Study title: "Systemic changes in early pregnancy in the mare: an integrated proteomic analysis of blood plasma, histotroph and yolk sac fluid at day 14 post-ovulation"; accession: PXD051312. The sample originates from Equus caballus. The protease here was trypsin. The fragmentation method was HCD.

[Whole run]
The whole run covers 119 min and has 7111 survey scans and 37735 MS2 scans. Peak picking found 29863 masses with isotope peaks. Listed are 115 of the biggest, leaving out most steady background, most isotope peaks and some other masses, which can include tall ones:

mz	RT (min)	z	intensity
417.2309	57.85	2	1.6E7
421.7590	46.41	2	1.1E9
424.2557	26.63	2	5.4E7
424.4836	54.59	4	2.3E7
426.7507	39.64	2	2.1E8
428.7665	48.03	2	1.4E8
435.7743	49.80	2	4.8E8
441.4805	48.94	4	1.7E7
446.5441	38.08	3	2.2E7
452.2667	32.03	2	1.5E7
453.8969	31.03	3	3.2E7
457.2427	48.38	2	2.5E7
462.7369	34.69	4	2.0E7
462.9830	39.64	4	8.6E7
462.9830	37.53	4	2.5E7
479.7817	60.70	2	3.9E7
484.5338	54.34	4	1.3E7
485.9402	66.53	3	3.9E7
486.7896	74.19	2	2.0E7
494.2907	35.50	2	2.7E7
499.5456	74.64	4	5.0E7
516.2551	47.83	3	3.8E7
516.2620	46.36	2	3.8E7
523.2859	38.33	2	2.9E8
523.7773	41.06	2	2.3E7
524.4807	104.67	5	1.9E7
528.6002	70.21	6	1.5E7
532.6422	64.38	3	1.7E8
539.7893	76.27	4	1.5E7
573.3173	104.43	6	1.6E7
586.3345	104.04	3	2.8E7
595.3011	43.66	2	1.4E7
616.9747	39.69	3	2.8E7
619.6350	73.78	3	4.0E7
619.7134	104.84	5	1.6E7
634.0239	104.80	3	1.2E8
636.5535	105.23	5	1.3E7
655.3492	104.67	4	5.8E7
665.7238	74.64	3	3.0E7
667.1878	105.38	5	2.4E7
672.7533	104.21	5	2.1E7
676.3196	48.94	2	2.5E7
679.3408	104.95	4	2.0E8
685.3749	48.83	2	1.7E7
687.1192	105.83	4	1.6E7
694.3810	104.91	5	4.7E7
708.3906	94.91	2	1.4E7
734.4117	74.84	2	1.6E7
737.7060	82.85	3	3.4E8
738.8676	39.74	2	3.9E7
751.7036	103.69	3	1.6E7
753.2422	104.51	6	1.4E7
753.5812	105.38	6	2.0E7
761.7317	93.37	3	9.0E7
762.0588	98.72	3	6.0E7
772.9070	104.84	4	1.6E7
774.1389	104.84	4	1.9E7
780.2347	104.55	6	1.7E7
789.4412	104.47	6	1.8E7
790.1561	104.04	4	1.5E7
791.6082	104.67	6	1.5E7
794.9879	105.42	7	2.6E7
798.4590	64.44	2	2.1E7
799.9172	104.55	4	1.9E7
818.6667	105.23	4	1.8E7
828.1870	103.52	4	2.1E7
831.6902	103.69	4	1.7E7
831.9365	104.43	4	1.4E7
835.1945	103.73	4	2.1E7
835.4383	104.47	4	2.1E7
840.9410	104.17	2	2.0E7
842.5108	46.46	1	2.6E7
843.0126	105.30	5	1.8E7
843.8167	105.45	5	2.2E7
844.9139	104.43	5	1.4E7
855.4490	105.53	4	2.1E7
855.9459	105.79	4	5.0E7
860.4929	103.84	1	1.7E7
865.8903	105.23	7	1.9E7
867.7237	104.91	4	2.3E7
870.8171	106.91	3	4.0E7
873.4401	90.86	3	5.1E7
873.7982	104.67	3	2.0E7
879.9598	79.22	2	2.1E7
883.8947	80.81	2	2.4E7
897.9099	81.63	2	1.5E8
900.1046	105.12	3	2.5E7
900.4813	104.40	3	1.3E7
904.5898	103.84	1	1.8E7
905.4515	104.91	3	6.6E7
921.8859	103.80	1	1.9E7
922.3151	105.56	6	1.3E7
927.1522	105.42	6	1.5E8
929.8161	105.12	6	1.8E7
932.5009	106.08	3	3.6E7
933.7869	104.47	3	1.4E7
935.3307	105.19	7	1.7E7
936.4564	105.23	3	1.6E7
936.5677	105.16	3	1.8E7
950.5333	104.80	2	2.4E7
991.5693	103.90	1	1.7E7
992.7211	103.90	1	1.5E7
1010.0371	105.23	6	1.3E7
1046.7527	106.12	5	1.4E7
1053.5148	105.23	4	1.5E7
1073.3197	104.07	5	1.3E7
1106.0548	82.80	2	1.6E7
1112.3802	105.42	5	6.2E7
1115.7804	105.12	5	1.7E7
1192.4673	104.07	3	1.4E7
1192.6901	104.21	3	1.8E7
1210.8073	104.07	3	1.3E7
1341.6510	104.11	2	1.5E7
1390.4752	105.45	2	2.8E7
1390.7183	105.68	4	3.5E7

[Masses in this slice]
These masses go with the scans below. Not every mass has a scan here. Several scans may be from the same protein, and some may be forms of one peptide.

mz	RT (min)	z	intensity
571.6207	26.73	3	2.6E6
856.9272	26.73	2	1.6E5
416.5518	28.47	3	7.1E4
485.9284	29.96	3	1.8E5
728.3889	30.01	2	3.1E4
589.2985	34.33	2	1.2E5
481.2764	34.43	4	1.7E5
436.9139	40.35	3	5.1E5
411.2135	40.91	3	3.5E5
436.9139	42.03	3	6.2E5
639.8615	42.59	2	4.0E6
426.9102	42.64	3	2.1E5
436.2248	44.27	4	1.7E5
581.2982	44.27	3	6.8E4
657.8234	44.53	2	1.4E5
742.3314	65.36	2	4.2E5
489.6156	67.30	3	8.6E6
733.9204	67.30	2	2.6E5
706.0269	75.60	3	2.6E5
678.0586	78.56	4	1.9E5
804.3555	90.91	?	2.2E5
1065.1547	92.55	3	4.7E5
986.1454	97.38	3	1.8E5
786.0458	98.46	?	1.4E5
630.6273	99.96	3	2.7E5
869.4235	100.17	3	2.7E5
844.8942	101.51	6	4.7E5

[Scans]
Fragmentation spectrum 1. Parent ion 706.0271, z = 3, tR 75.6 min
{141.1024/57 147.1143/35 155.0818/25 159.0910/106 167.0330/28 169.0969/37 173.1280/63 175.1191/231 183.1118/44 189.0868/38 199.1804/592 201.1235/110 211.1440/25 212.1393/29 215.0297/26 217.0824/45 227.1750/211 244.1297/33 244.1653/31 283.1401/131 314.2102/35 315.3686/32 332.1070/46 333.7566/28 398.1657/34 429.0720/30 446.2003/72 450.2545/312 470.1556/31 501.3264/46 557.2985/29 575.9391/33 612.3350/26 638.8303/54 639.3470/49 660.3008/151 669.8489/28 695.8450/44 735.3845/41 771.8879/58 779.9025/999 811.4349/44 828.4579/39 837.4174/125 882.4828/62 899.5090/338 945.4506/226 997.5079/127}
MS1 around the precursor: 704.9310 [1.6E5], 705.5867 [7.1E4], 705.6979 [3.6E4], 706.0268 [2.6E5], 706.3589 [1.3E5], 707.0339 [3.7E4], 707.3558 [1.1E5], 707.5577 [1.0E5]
Assigned peaks:
y14++: 779.9025
a2: 199.1804
y8: 899.5090
y8++: 450.2545
y1: 175.1191
y17++: 945.4506
b2: 227.1750
PANYVD internal: 660.3008
PAN internal: 283.1401
y9-NH3: 997.5079
y15++: 837.4174
LS internal: 201.1235
PANY internal: 446.2003
LS-CO internal: 173.1280
y8-NH3: 882.4828
PA-CO internal: 141.1024
y11++: 638.8303
y4: 501.3264
SED internal: 332.1070
SE internal: 217.0824
y12++: 695.8450
LS-H2O internal: 183.1118
y7-NH3: 811.4349
y7: 828.4579
SE-CO internal: 189.0868
PA internal: 169.0969
b3: 314.2102
DPAN internal: 398.1657
y10++: 557.2985
ID: LLSEDPANYVDAPTEGIRR, 99%

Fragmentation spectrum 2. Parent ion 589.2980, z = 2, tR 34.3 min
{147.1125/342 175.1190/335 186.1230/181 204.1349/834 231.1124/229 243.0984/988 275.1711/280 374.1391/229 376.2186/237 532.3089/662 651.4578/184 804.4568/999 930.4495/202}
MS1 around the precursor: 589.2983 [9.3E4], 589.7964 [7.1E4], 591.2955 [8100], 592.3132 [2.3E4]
Assigned peaks:
y9: 804.4568
b2: 243.0984
y2: 204.1349
y6: 532.3089
y1: 147.1125
y3: 275.1711
y4: 376.2186
b3: 374.1391
y2-H2O: 186.1230
ID: (+42.01)-AEMGSKGVTAGK, 99%

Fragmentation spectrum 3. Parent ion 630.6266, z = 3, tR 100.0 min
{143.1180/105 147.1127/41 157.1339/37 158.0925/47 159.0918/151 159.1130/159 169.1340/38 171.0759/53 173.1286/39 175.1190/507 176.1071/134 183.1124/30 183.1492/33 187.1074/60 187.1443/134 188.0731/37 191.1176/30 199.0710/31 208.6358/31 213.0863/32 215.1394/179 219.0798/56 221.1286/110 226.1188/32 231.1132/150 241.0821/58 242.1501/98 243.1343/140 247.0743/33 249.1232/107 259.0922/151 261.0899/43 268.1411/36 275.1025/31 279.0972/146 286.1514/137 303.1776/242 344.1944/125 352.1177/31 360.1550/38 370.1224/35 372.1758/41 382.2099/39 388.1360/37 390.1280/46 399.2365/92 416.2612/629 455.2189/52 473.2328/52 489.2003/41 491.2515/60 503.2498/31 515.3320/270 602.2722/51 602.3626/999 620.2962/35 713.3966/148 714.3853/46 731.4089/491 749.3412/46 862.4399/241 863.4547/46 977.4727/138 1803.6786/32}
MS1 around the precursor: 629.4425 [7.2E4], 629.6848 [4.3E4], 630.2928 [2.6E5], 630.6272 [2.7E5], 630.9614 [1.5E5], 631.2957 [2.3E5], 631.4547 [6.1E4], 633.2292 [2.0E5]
Assigned peaks: no assignments
ID: unknown

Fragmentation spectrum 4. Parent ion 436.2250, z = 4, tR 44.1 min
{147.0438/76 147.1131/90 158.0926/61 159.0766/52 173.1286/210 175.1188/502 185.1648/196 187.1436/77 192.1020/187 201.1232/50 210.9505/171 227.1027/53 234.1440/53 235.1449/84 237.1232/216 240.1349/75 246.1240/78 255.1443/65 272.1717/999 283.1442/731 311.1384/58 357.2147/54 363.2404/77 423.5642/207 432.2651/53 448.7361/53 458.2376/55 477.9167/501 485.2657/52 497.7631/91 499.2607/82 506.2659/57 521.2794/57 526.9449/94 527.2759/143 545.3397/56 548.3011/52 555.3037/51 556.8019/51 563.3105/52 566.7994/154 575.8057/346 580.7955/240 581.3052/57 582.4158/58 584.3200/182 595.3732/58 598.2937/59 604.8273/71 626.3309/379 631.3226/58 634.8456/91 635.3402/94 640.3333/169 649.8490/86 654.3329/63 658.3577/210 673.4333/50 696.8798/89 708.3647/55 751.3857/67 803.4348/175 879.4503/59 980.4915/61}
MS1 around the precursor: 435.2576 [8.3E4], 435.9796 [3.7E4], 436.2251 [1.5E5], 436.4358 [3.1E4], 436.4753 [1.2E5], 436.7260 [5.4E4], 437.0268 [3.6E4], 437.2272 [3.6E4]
Assigned peaks:
y2: 272.1717
a2: 283.1442
y1: 175.1188
y13+++: 477.9167
y12-NH3++: 626.3309
y11-NH3++: 575.8057
y12+++: 423.5642
y3-H2O++: 192.1020
y11++: 584.3200
y14+++ isotope: 527.2759
y14+++: 526.9449
y9-NH3++: 497.7631
y12++: 634.8456
y7-NH3: 751.3857
y2-NH3: 255.1443
y6-NH3: 654.3329
y1-NH3: 158.0926
b2: 311.1384
y4: 458.2376
EP internal: 227.1027
TG internal: 159.0766
ID: YFYTGVSRPGRGEPR, 99%

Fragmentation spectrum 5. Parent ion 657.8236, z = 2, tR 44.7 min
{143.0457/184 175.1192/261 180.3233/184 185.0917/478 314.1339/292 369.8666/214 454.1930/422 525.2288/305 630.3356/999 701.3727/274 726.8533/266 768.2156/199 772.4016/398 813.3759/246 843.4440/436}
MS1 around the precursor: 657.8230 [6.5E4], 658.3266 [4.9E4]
Assigned peaks:
y8: 630.3356
b2: 185.0917
y11: 843.4440
b5-H2O: 454.1930
y10: 772.4016
b6-H2O: 525.2288
b3: 314.1339
y9: 701.3727
y1: 175.1192
ID: (+42.01)-AAEGTAAAGGGAVGGR, 90%

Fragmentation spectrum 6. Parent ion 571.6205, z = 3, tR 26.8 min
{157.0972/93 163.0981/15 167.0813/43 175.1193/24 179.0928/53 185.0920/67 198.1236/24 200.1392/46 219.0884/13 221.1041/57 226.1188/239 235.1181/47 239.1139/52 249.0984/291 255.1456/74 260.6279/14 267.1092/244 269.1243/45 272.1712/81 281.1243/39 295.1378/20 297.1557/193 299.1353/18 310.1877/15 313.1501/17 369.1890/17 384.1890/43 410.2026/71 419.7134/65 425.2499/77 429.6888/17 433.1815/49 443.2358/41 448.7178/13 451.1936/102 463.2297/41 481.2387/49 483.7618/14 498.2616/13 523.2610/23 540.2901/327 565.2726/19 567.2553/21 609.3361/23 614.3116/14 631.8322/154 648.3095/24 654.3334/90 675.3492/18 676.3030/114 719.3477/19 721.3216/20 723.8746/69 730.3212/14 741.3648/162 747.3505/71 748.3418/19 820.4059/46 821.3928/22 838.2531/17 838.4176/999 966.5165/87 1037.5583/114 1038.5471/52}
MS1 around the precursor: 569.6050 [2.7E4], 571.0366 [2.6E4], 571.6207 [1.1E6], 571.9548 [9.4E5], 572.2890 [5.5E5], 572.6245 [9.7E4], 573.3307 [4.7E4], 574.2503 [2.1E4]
Assigned peaks:
y8: 838.4176
y5: 540.2901
b2-H2O: 249.0984
b2: 267.1092
PQ internal: 226.1188
PQA internal: 297.1557
y7: 741.3648
y12++: 631.8322
y10: 1037.5583
b6: 676.3030
b4: 451.1936
PS-CO internal: 157.0972
y6: 654.3334
y9: 966.5165
y2: 272.1712
PQAK internal: 425.2499
y2-NH3: 255.1456
b7: 747.3505
PSPQ internal: 410.2026
y14++: 723.8746
PS internal: 185.0920
y8++: 419.7134
a2: 239.1139
b4-H2O: 433.1815
PSPQA internal: 481.2387
HP internal: 235.1181
y8-H2O: 820.4059
AK internal: 200.1392
NPG internal: 269.1243
SPQA internal: 384.1890
PS-H2O internal: 167.0813
y4: 443.2358
PSN-H2O internal: 281.1243
y1: 175.1193
a6: 648.3095
PQ-CO internal: 198.1236
PSPQAK internal: 609.3361
y5-NH3: 523.2610
y8-NH3: 821.3928
PSNPGN internal: 567.2553
SPQ-H2O internal: 295.1378
a7: 719.3477
PSN internal: 299.1353
y13++: 675.3492
y3-NH3: 369.1890
SPQ internal: 313.1501
b7-NH3: 730.3212
y9++: 483.7618
ID: (+42.01)-SHPSPQAKPSNPGNPR, 99%

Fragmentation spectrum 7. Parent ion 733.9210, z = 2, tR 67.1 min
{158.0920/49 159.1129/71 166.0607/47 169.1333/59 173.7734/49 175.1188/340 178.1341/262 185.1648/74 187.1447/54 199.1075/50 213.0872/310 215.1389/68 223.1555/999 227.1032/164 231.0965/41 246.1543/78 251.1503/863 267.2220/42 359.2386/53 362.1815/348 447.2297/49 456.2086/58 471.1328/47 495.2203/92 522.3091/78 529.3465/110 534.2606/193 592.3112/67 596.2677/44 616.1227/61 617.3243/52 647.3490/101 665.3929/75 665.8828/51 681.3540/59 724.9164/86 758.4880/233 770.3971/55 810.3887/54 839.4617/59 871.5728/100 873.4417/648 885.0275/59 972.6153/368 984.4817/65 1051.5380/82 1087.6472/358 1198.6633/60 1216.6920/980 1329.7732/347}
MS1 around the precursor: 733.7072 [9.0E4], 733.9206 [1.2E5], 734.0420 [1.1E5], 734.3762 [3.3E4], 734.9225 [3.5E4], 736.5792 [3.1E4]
Assigned peaks:
a2: 223.1555
y11: 1216.6920
b2: 251.1503
y9: 972.6153
y10: 1087.6472
b3-H2O: 362.1815
y12: 1329.7732
y1: 175.1188
y7: 758.4880
y5: 529.3465
y8: 871.5728
b4: 495.2203
precursor-H2O++: 724.9164
y2: 246.1543
y12++: 665.3929
TL internal: 215.1389
TL-CO internal: 187.1447
y3: 359.2386
y1-NH3: 158.0920
b5: 596.2677
ID: HLEDTLTKGILAR, 99%

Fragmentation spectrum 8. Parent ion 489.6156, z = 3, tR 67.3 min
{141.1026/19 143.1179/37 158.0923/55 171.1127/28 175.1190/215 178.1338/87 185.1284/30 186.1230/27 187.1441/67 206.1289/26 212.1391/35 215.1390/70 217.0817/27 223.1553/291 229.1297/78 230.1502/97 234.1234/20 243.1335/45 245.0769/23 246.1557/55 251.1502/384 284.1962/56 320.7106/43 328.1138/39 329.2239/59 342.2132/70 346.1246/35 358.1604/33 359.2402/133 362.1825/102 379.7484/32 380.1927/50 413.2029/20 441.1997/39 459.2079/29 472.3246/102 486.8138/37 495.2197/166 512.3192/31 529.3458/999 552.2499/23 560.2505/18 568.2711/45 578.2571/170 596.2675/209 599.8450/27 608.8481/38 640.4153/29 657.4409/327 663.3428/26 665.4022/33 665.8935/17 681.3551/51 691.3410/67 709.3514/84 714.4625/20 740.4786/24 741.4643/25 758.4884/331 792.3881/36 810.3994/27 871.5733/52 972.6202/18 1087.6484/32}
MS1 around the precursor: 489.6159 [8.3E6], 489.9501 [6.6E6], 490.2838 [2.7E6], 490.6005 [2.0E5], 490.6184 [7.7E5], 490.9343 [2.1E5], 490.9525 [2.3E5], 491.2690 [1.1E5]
Same neutral mass as scan 7, at another charge and at about the same time. The peaks in common include scan 7's y1, y2, y3, y5, y7, y8, y9 and y10.
Assigned peaks:
y5: 529.3458
b2: 251.1502
y7: 758.4884
y6: 657.4409
a2: 223.1553
y1: 175.1190
b5: 596.2675
b5-H2O: 578.2571
b4: 495.2197
y3: 359.2402
b3-H2O: 362.1825
y4: 472.3246
TK internal: 230.1502
b6: 709.3514
y2-NH3: 229.1297
y3-NH3: 342.2132
TL internal: 215.1390
b6-H2O: 691.3410
TL-CO internal: 187.1441
y6++: 329.2239
GIL internal: 284.1962
y1-NH3: 158.0923
y2: 246.1557
y8: 871.5733
a6: 681.3551
b3: 380.1927
LE internal: 243.1335
a5: 568.2711
y6-NH3++: 320.7106
EDT-H2O internal: 328.1138
y11++: 608.8481
GI-CO internal: 143.1179
y9++: 486.8138
b7-H2O: 792.3881
EDT internal: 346.1246
TK-H2O internal: 212.1391
LED internal: 358.1604
y10: 1087.6484
y7++: 379.7484
y5-NH3: 512.3192
LA internal: 185.1284
y6-NH3: 640.4153
LEDT internal: 459.2079
GI internal: 171.1127
KG internal: 186.1230
b7: 810.3994
DT internal: 217.0817
y11-H2O++: 599.8450
y7-NH3: 741.4643
y7-H2O: 740.4786
ED internal: 245.0769
y9: 972.6202
ID: HLEDTLTKGILAR, 99%

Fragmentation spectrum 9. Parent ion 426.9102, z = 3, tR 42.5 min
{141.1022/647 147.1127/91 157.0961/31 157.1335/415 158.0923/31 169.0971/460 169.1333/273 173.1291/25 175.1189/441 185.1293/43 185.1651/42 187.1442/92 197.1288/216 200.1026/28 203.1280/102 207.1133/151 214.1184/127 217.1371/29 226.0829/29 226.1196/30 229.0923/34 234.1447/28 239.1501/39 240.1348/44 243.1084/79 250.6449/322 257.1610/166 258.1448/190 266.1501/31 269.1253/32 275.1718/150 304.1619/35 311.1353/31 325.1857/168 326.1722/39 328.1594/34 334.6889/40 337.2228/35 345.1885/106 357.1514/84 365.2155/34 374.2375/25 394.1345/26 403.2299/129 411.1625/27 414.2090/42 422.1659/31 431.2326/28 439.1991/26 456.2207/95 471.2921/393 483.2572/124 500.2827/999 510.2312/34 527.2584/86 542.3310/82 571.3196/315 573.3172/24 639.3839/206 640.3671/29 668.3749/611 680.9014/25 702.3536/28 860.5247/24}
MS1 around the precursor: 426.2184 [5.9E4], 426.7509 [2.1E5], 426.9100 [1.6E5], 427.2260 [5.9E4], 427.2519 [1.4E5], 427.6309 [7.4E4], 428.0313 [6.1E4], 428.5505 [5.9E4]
Assigned peaks:
y4: 471.2921
y6: 639.3839
y2-NH3: 258.1448
y2-H2O: 257.1610
y2: 275.1718
b2: 214.1184
b4: 456.2207
y1: 147.1127
b5: 527.2584
y5: 542.3310
b5-NH3: 510.2312
b3: 328.1594
b3-NH3: 311.1353
b4-NH3: 439.1991
y3: 374.2375
ID: VNNQALPAPVQK, 99%

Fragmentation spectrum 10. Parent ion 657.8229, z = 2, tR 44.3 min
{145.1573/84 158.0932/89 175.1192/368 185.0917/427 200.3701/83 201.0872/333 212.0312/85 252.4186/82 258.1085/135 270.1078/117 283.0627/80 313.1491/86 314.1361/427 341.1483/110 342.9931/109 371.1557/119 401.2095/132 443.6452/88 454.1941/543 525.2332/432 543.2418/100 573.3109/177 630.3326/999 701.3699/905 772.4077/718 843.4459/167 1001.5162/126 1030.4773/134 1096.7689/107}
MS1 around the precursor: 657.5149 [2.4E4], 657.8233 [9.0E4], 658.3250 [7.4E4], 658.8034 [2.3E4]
The same precursor as scan 5 and at about the same time. The peaks in common include that scan's b2, b3, y1, y8, y9, y10 and y11.
Assigned peaks:
y8: 630.3326
y9: 701.3699
y10: 772.4077
b5-H2O: 454.1941
b6-H2O: 525.2332
b2: 185.0917
b3: 314.1361
y1: 175.1192
AE internal: 201.0872
y7: 573.3109
y11: 843.4459
AEG internal: 258.1085
y13: 1001.5162
b4: 371.1557
b6: 543.2418
y1-NH3: 158.0932
ID: (+42.01)-AAEGTAAAGGGAVGGR, 99%

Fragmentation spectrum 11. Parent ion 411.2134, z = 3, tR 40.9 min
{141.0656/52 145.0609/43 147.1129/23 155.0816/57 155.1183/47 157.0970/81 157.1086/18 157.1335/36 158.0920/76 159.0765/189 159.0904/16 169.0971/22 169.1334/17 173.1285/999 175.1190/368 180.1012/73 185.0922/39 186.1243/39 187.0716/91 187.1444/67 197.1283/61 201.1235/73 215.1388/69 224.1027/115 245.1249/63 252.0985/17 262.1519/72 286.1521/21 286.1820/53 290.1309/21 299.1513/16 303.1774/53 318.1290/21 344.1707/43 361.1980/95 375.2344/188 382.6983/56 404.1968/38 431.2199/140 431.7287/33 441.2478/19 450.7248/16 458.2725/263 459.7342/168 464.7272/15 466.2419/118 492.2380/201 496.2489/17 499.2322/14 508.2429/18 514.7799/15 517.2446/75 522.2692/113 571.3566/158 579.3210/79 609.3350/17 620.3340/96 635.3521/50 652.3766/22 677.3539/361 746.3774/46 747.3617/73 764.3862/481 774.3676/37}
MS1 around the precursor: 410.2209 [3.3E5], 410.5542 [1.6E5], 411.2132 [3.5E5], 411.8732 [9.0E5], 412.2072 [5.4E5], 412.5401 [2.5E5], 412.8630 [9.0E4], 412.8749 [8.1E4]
Assigned peaks:
y1: 175.1190
y4: 458.2725
y1-NH3: 158.0920
b3++: 201.1235
b6++: 344.1707
y3++: 186.1243
b7: 774.3676
y4-NH3: 441.2478
y1-H2O: 157.1086
ID: MLRGNDSSVPR, 75%

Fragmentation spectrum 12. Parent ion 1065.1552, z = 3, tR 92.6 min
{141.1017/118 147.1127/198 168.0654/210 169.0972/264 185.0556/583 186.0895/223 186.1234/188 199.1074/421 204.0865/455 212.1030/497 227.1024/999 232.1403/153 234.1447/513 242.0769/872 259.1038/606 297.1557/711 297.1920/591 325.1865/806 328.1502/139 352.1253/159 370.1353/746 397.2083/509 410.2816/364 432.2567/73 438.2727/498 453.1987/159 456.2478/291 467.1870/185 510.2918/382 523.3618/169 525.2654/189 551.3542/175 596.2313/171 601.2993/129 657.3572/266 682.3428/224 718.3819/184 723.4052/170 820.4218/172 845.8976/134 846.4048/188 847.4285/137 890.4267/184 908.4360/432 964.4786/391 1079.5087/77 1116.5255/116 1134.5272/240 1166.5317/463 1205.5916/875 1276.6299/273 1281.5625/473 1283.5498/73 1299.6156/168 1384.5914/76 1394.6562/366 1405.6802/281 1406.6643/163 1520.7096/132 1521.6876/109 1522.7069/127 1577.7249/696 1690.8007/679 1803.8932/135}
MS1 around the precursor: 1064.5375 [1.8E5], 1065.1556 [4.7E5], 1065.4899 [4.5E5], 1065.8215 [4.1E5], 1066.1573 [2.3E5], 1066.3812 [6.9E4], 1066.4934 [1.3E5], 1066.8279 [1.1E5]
Assigned peaks:
PE internal: 227.1024
b3: 242.0769
b4: 370.1353
PAQ internal: 297.1557
y15: 1690.8007
b2: 185.0556
y2: 234.1447
y3: 397.2083
y11: 1281.5625
y10: 1166.5317
y3++: 199.1074
y8: 964.4786
y4: 510.2918
y12: 1394.6562
PETK internal: 456.2478
y5: 657.3572
PA internal: 169.0972
PEPETK internal: 682.3428
y1: 147.1127
PAQLD internal: 525.2654
y15++ isotope: 846.4048
b5: 467.1870
y7-NH3: 890.4267
y6: 820.4218
b6: 596.2313
y23++: 1299.6156
b4-H2O: 352.1253
PEPE internal: 453.1987
PET internal: 328.1502
y15++: 845.8976
y13: 1522.7069
PA-CO internal: 141.1017
y9: 1079.5087
b13-H2O: 1384.5914
b12-H2O: 1283.5498
ID: SN(-17.03)GQPEPETKYSTTPAQLDSDGSYFLYSK, 65%; alternatively SNGQ(-17.03)PEPETKYSTTPAQLDSDGSYFLYSK, 10%
Same sequence; the site is what is uncertain.

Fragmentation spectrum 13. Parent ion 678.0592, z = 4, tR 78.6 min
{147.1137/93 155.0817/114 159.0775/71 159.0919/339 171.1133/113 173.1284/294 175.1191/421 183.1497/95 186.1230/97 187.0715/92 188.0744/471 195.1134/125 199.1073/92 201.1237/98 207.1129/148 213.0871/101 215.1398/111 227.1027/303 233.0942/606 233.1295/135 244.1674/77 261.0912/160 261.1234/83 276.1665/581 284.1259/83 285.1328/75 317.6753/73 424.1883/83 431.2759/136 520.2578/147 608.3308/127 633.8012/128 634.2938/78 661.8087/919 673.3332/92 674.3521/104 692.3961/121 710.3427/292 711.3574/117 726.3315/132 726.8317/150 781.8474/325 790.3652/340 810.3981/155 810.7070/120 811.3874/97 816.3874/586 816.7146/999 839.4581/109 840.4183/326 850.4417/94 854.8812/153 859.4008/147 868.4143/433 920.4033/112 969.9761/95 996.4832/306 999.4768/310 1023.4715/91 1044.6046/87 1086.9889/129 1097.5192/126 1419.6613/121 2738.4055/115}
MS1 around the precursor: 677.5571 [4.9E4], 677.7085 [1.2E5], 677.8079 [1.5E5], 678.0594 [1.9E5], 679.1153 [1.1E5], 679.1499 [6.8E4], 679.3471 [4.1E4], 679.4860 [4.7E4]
Assigned peaks:
y19+++ isotope: 816.7146
y10++: 661.8087
a2: 233.0942
y19+++: 816.3874
y2: 276.1665
b7: 868.4143
y1: 175.1191
y12++: 790.3652
imm W: 159.0919
a7: 840.4183
y12-NH3++: 781.8474
EP internal: 227.1027
b2: 261.0912
y13++: 854.8812
y11++ isotope: 726.8317
y7++: 520.2578
y20+++: 859.4008
y11++: 726.3315
PRAPW internal: 608.3308
GP internal: 155.0817
y14++: 920.4033
EG internal: 187.0715
y5-NH3: 673.3332
EP-CO internal: 199.1073
EGP internal: 284.1259
EG-CO internal: 159.0775
ID: MEPRAPWMEQEGPEYWERETR as its M+2 isotope, 99%

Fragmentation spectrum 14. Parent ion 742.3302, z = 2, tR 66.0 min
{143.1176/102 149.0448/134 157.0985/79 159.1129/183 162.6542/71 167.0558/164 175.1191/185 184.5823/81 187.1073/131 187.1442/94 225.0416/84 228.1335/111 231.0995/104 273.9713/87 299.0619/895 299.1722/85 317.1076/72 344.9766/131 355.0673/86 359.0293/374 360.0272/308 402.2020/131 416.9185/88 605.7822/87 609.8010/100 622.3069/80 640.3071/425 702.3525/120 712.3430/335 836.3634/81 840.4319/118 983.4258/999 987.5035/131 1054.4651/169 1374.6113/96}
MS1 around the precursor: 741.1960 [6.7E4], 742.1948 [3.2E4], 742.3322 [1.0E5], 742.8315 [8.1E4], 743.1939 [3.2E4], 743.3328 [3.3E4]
Assigned peaks:
y9: 983.4258
y6: 640.3071
y1: 175.1191
y10: 1054.4651
GGL internal: 228.1335
GGLA internal: 299.1722
b4: 317.1076
ID: SDGGLAPMDSFSGSR, 85%

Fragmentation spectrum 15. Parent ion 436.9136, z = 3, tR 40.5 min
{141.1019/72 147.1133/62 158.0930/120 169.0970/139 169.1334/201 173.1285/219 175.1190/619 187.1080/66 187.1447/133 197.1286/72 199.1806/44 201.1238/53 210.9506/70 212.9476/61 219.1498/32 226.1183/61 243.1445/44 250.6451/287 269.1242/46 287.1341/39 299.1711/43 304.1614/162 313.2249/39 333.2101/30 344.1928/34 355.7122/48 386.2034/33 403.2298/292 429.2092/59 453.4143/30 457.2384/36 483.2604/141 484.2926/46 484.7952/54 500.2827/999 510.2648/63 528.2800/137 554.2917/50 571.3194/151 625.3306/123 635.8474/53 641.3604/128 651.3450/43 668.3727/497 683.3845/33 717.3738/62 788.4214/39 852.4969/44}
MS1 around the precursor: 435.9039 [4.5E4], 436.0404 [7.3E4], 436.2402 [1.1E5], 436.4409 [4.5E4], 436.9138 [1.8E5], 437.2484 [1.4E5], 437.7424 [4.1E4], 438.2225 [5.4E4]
Assigned peaks:
y4: 500.2827
y1: 175.1190
y6: 668.3727
y3: 403.2298
y4++: 250.6451
PV-CO internal: 169.1334
y2: 304.1614
y5: 571.3194
y4-NH3: 483.2604
PA internal: 169.0970
b5: 528.2800
b6: 641.3604
y1-NH3: 158.0930
PV internal: 197.1286
PA-CO internal: 141.1019
a2: 187.1080
b5-H2O: 510.2648
N(+0.98)NKA internal: 429.2092
y5-NH3: 554.2917
y8: 852.4969
NK internal: 243.1445
y6-NH3: 651.3450
KAL internal: 313.2249
y2-NH3: 287.1341
b4: 457.2384
y3-NH3: 386.2034
ID: VN(+0.98)NKALPAPVER, 60%; alternatively VNN(+0.98)KALPAPVER, 35%
Same sequence; the site is what is uncertain.

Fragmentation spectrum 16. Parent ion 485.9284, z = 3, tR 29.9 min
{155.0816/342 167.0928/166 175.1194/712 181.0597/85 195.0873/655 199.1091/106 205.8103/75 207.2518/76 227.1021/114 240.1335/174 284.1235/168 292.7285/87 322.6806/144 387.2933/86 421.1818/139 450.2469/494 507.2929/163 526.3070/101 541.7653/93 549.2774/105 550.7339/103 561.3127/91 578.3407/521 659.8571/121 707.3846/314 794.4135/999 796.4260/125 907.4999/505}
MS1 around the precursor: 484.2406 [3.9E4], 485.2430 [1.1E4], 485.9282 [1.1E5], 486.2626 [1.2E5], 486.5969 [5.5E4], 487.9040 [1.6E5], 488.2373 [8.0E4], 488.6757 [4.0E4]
Assigned peaks:
y6: 794.4135
y1: 175.1194
b2: 195.0873
y4: 578.3407
y7: 907.4999
y3: 450.2469
GP internal: 155.0816
y5: 707.3846
GPE internal: 284.1235
a2: 167.0928
b6-H2O++: 322.6806
b4: 421.1818
y11++: 659.8571
PE internal: 227.1021
PE-CO internal: 199.1091
b5: 549.2774
y4-NH3: 561.3127
ID: HGPEKLSEKFQR, 99%

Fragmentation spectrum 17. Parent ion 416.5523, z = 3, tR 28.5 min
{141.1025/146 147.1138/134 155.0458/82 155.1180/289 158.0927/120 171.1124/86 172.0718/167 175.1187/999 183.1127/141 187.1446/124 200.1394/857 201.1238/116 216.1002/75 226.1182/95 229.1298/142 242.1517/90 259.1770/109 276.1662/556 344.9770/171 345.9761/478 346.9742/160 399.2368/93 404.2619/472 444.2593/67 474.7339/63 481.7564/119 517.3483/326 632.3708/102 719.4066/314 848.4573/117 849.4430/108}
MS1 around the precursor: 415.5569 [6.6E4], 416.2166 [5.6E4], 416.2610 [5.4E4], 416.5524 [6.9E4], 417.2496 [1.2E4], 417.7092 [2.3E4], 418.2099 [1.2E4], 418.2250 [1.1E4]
Assigned peaks:
y1: 175.1187
a2: 200.1394
y2: 276.1662
y3: 404.2619
y4: 517.3483
y6: 719.4066
GN internal: 172.0718
y1-NH3: 158.0927
y8++: 481.7564
y7: 848.4573
y4++: 259.1770
y5: 632.3708
IG internal: 171.1124
ID: NIGNESDIKTR as its M+1 isotope, 98%

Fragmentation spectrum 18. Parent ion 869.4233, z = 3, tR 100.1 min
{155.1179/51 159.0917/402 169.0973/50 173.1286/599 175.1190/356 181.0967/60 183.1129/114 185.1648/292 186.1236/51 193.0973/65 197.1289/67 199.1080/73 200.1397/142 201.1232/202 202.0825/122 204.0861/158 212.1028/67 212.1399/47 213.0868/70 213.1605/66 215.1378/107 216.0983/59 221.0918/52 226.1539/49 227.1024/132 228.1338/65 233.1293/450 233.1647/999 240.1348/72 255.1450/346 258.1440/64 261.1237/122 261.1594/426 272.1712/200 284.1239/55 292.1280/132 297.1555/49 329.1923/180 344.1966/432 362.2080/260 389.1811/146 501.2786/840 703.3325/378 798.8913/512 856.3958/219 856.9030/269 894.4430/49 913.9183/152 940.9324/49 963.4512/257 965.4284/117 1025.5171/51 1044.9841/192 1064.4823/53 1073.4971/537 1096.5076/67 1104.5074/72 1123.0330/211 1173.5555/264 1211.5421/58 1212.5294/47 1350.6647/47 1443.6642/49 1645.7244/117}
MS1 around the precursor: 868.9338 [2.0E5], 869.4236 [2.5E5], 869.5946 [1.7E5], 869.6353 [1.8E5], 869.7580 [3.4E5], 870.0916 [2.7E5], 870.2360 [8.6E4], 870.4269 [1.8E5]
Assigned peaks:
a2: 233.1647
y5: 501.2786
TV-CO internal: 173.1286
y19++: 1073.4971
y14++: 798.8913
b3-H2O: 344.1966
b2: 261.1594
y7: 703.3325
y1: 175.1190
y2-NH3: 255.1450
y15++ isotope: 856.9030
y21++: 1173.5555
b3: 362.2080
y17++: 963.4512
y15++: 856.3958
y20++: 1123.0330
TV internal: 201.1232
y2: 272.1712
y18++: 1044.9841
y16++: 913.9183
y9: 965.4284
TV-H2O internal: 183.1129
IT internal: 215.1378
y10-NH3: 1104.5074
TVG-H2O internal: 240.1348
IT-H2O internal: 197.1289
GY-CO internal: 193.0973
TVG internal: 258.1440
y19-H2O++: 1064.4823
GY internal: 221.0918
ID: FITVGYVDDTQFVRFDSDAASPR, 99%

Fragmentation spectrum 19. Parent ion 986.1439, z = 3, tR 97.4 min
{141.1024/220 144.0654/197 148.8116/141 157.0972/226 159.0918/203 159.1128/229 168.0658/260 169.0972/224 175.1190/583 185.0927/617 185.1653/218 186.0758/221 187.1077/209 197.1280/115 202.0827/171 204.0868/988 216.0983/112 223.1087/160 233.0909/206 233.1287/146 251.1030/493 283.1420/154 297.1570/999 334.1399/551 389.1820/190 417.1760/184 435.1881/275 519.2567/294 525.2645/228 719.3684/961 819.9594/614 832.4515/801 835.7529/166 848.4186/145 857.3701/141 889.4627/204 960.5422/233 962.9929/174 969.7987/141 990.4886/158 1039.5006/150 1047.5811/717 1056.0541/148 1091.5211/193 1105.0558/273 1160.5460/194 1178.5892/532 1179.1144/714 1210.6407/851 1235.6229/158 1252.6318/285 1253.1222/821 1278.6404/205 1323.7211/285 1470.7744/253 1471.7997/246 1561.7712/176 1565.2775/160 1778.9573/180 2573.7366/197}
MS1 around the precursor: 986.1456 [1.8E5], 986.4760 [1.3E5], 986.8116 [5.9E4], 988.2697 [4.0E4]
Assigned peaks:
PAQ internal: 297.1570
y6: 719.3684
y10: 1210.6407
y7: 832.4515
y9: 1047.5811
y1: 175.1190
b3-H2O: 334.1399
b2: 251.1030
y4: 519.2567
y11: 1323.7211
y22++: 1252.6318
b4-H2O: 435.1881
y8: 960.5422
PAQLD internal: 525.2645
b2-H2O: 233.0909
y15++: 889.4627
a2: 223.1087
y17++: 990.4886
y18-NH3++: 1039.5006
ID: YSTTPAQLDSDGSYFLYSKLTVETNR, 99%

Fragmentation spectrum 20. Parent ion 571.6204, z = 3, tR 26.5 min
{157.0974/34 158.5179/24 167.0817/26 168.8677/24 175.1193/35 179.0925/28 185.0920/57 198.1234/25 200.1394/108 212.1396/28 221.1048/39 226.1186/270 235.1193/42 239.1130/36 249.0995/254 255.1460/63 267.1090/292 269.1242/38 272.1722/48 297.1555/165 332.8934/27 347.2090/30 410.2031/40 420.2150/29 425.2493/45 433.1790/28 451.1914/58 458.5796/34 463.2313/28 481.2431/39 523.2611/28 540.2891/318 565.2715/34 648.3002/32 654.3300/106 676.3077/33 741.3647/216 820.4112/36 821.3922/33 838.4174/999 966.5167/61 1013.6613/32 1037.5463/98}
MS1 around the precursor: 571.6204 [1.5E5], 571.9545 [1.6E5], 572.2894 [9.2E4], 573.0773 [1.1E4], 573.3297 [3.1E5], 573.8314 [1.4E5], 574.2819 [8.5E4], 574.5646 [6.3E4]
Same precursor as scan 6 and at about the same time. The peaks in common include that scan's y1, y2, y5, y6, y7, y8, y9 and y10.
Assigned peaks:
y8: 838.4174
y5: 540.2891
b2: 267.1090
PQ internal: 226.1186
b2-H2O: 249.0995
y7: 741.3647
PQA internal: 297.1555
AK internal: 200.1394
y6: 654.3300
y10: 1037.5463
y2-NH3: 255.1460
y9: 966.5167
b4: 451.1914
PS internal: 185.0920
y2: 272.1722
PQAK internal: 425.2493
HP internal: 235.1193
PSPQ internal: 410.2031
PSPQA internal: 481.2431
NPG internal: 269.1242
a2: 239.1130
y8-H2O: 820.4112
y1: 175.1193
PS-CO internal: 157.0974
y8-NH3: 821.3922
b6: 676.3077
b4-H2O: 433.1790
y5-NH3: 523.2611
PS-H2O internal: 167.0817
PQ-CO internal: 198.1234
ID: (+42.01)-SHPSPQAKPSNPGNPR, 99%

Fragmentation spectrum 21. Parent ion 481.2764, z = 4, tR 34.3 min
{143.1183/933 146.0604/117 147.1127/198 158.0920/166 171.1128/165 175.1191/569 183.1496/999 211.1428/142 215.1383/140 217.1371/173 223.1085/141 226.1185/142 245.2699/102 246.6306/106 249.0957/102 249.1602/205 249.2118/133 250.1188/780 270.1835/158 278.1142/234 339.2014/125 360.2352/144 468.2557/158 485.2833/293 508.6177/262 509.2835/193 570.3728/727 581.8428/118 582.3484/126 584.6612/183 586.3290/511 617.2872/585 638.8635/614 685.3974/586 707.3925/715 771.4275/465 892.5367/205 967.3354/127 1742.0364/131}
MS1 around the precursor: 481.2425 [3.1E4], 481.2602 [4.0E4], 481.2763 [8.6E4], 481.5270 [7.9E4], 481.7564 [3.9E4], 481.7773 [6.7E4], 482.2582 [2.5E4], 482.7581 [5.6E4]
Assigned peaks:
PI-CO internal: 183.1496
a2: 143.1183
y5: 570.3728
y12++: 707.3925
y11++: 638.8635
y1: 175.1191
y13++: 771.4275
y8: 892.5367
y15+++: 584.6612
y1-NH3: 158.0920
b2: 171.1128
y3: 360.2352
PQ internal: 226.1185
PI internal: 211.1428
y10++ isotope: 582.3484
PIQ internal: 339.2014
y10++: 581.8428
ID: AVPIQHNNRPPQPLKGR, 99%

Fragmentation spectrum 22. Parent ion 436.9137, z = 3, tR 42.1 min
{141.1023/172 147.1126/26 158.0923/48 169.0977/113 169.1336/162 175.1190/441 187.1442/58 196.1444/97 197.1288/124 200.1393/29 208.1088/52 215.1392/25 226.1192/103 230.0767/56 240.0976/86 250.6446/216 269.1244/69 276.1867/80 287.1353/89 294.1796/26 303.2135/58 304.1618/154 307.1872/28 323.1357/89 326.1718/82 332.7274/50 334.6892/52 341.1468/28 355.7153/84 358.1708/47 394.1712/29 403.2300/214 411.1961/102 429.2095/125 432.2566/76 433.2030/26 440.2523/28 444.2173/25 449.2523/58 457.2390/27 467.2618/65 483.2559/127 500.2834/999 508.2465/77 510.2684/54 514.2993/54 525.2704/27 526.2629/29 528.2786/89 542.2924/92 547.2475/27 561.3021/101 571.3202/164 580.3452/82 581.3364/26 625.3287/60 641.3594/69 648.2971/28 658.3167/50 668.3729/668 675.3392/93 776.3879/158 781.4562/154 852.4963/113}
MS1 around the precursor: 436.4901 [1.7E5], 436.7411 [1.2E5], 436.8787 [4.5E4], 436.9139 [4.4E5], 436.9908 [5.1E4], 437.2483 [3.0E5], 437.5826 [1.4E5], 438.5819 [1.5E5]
Assigned peaks:
y4: 500.2834
y6: 668.3729
y1: 175.1190
y4++: 250.6446
y3: 403.2300
PA-CO internal: 141.1023
y5: 571.3202
PV-CO internal: 169.1336
y2: 304.1618
y7: 781.4562
y4-NH3: 483.2559
N(+0.98)NKA internal: 429.2095
PV internal: 197.1288
y8: 852.4963
PA internal: 169.0977
y2-NH3: 287.1353
b5: 528.2786
PVE internal: 326.1718
b6: 641.3594
N(+0.98)N internal: 230.0767
b5-H2O: 510.2684
y6++: 334.6892
y1-NH3: 158.0923
N(+0.98)NK internal: 358.1708
KA internal: 200.1393
b4: 457.2390
ID: VN(+0.98)NKALPAPVER, 60%; alternatively VNN(+0.98)KALPAPVER, 35%
Same sequence; the site is what is uncertain.

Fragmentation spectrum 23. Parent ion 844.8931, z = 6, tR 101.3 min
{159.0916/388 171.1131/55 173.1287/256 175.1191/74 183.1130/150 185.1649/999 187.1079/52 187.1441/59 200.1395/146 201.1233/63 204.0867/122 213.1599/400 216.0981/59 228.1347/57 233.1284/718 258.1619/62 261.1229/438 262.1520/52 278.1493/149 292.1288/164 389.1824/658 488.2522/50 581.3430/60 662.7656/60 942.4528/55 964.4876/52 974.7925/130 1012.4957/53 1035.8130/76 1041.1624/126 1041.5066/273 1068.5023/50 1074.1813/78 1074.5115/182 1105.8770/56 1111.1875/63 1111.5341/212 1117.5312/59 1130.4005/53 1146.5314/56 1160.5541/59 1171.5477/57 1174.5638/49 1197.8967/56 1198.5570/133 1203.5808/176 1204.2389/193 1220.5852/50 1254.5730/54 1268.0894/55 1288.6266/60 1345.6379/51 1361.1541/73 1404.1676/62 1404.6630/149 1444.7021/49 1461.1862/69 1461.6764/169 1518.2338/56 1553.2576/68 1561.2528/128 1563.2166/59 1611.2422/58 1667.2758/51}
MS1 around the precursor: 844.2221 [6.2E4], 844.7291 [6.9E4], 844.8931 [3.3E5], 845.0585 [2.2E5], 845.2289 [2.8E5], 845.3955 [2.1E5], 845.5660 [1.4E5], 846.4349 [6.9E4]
Assigned peaks: no assignments
ID: no confident match

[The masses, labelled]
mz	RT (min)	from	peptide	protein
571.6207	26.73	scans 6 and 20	(+42.01)-SHPSPQAKPSNPGNPR	PPID
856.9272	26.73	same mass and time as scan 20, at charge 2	(+42.01)-SHPSPQAKPSNPGNPR	PPID
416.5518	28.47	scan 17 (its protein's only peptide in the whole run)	NIGNESDIKTR as its M+1 isotope	RNASEL (rests on one peptide)
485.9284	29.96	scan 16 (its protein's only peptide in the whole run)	HGPEKLSEKFQR	EFNA1 (rests on one peptide)
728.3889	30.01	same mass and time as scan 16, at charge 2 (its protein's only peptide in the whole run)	HGPEKLSEKFQR	EFNA1 (rests on one peptide)
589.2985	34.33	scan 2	(+42.01)-AEMGSKGVTAGK	BIN1
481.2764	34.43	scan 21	AVPIQHNNRPPQPLKGR	CA1
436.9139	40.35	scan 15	VN(+0.98)NKALPAPVER (site uncertain)	IGHM
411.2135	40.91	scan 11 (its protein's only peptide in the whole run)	MLRGNDSSVPR (uncertain)	SCFD1, if the peptide is right (rests on one peptide)
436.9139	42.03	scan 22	VN(+0.98)NKALPAPVER (site uncertain)	IGHM
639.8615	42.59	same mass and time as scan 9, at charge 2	VNNQALPAPVQK	a variant or close relative of IGHM
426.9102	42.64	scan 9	VNNQALPAPVQK	a variant or close relative of IGHM
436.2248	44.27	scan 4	YFYTGVSRPGRGEPR	Eqca-16
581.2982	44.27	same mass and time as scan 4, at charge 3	YFYTGVSRPGRGEPR	Eqca-16
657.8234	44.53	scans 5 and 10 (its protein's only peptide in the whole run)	(+42.01)-AAEGTAAAGGGAVGGR	CHKB (rests on one peptide)
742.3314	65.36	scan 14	SDGGLAPMDSFSGSR	OPLAH
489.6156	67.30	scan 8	HLEDTLTKGILAR	Alpha-1-antiproteinase 2 (P38029)
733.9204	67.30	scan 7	HLEDTLTKGILAR	Alpha-1-antiproteinase 2 (P38029)
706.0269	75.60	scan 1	LLSEDPANYVDAPTEGIRR	OPLAH
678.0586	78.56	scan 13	MEPRAPWMEQEGPEYWERETR as its M+2 isotope	Eqca-16
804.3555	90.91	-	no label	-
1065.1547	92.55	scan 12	SN(-17.03)GQPEPETKYSTTPAQLDSDGSYFLYSK (uncertain)	a variant or close relative of IGHM, if the peptide is right
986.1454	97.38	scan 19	YSTTPAQLDSDGSYFLYSKLTVETNR	IGHM
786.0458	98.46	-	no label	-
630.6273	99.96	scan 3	no label	-
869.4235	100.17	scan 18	FITVGYVDDTQFVRFDSDAASPR	Eqca-16
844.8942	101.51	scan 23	no label	-

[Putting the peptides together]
- Scans 1 and 14: 2 peptides of 5-oxoprolinase, ATP-hydrolysing (OPLAH, A0A9L0RMX3). These scans cover residues 293-311 and 528-542 of its 1546 residues.
- Scans 4, 13 and 18: 3 peptides of MHC class I antigen (Eqca-16, Q95480). These scans cover residues 31-89 of its 360 residues.
- Scans 9, 15, 19 and 22: 3 peptides of Immunoglobulin heavy constant mu (IGHM, A0A5F5PLA4) or of its close relatives. Scan 12 may belong here too.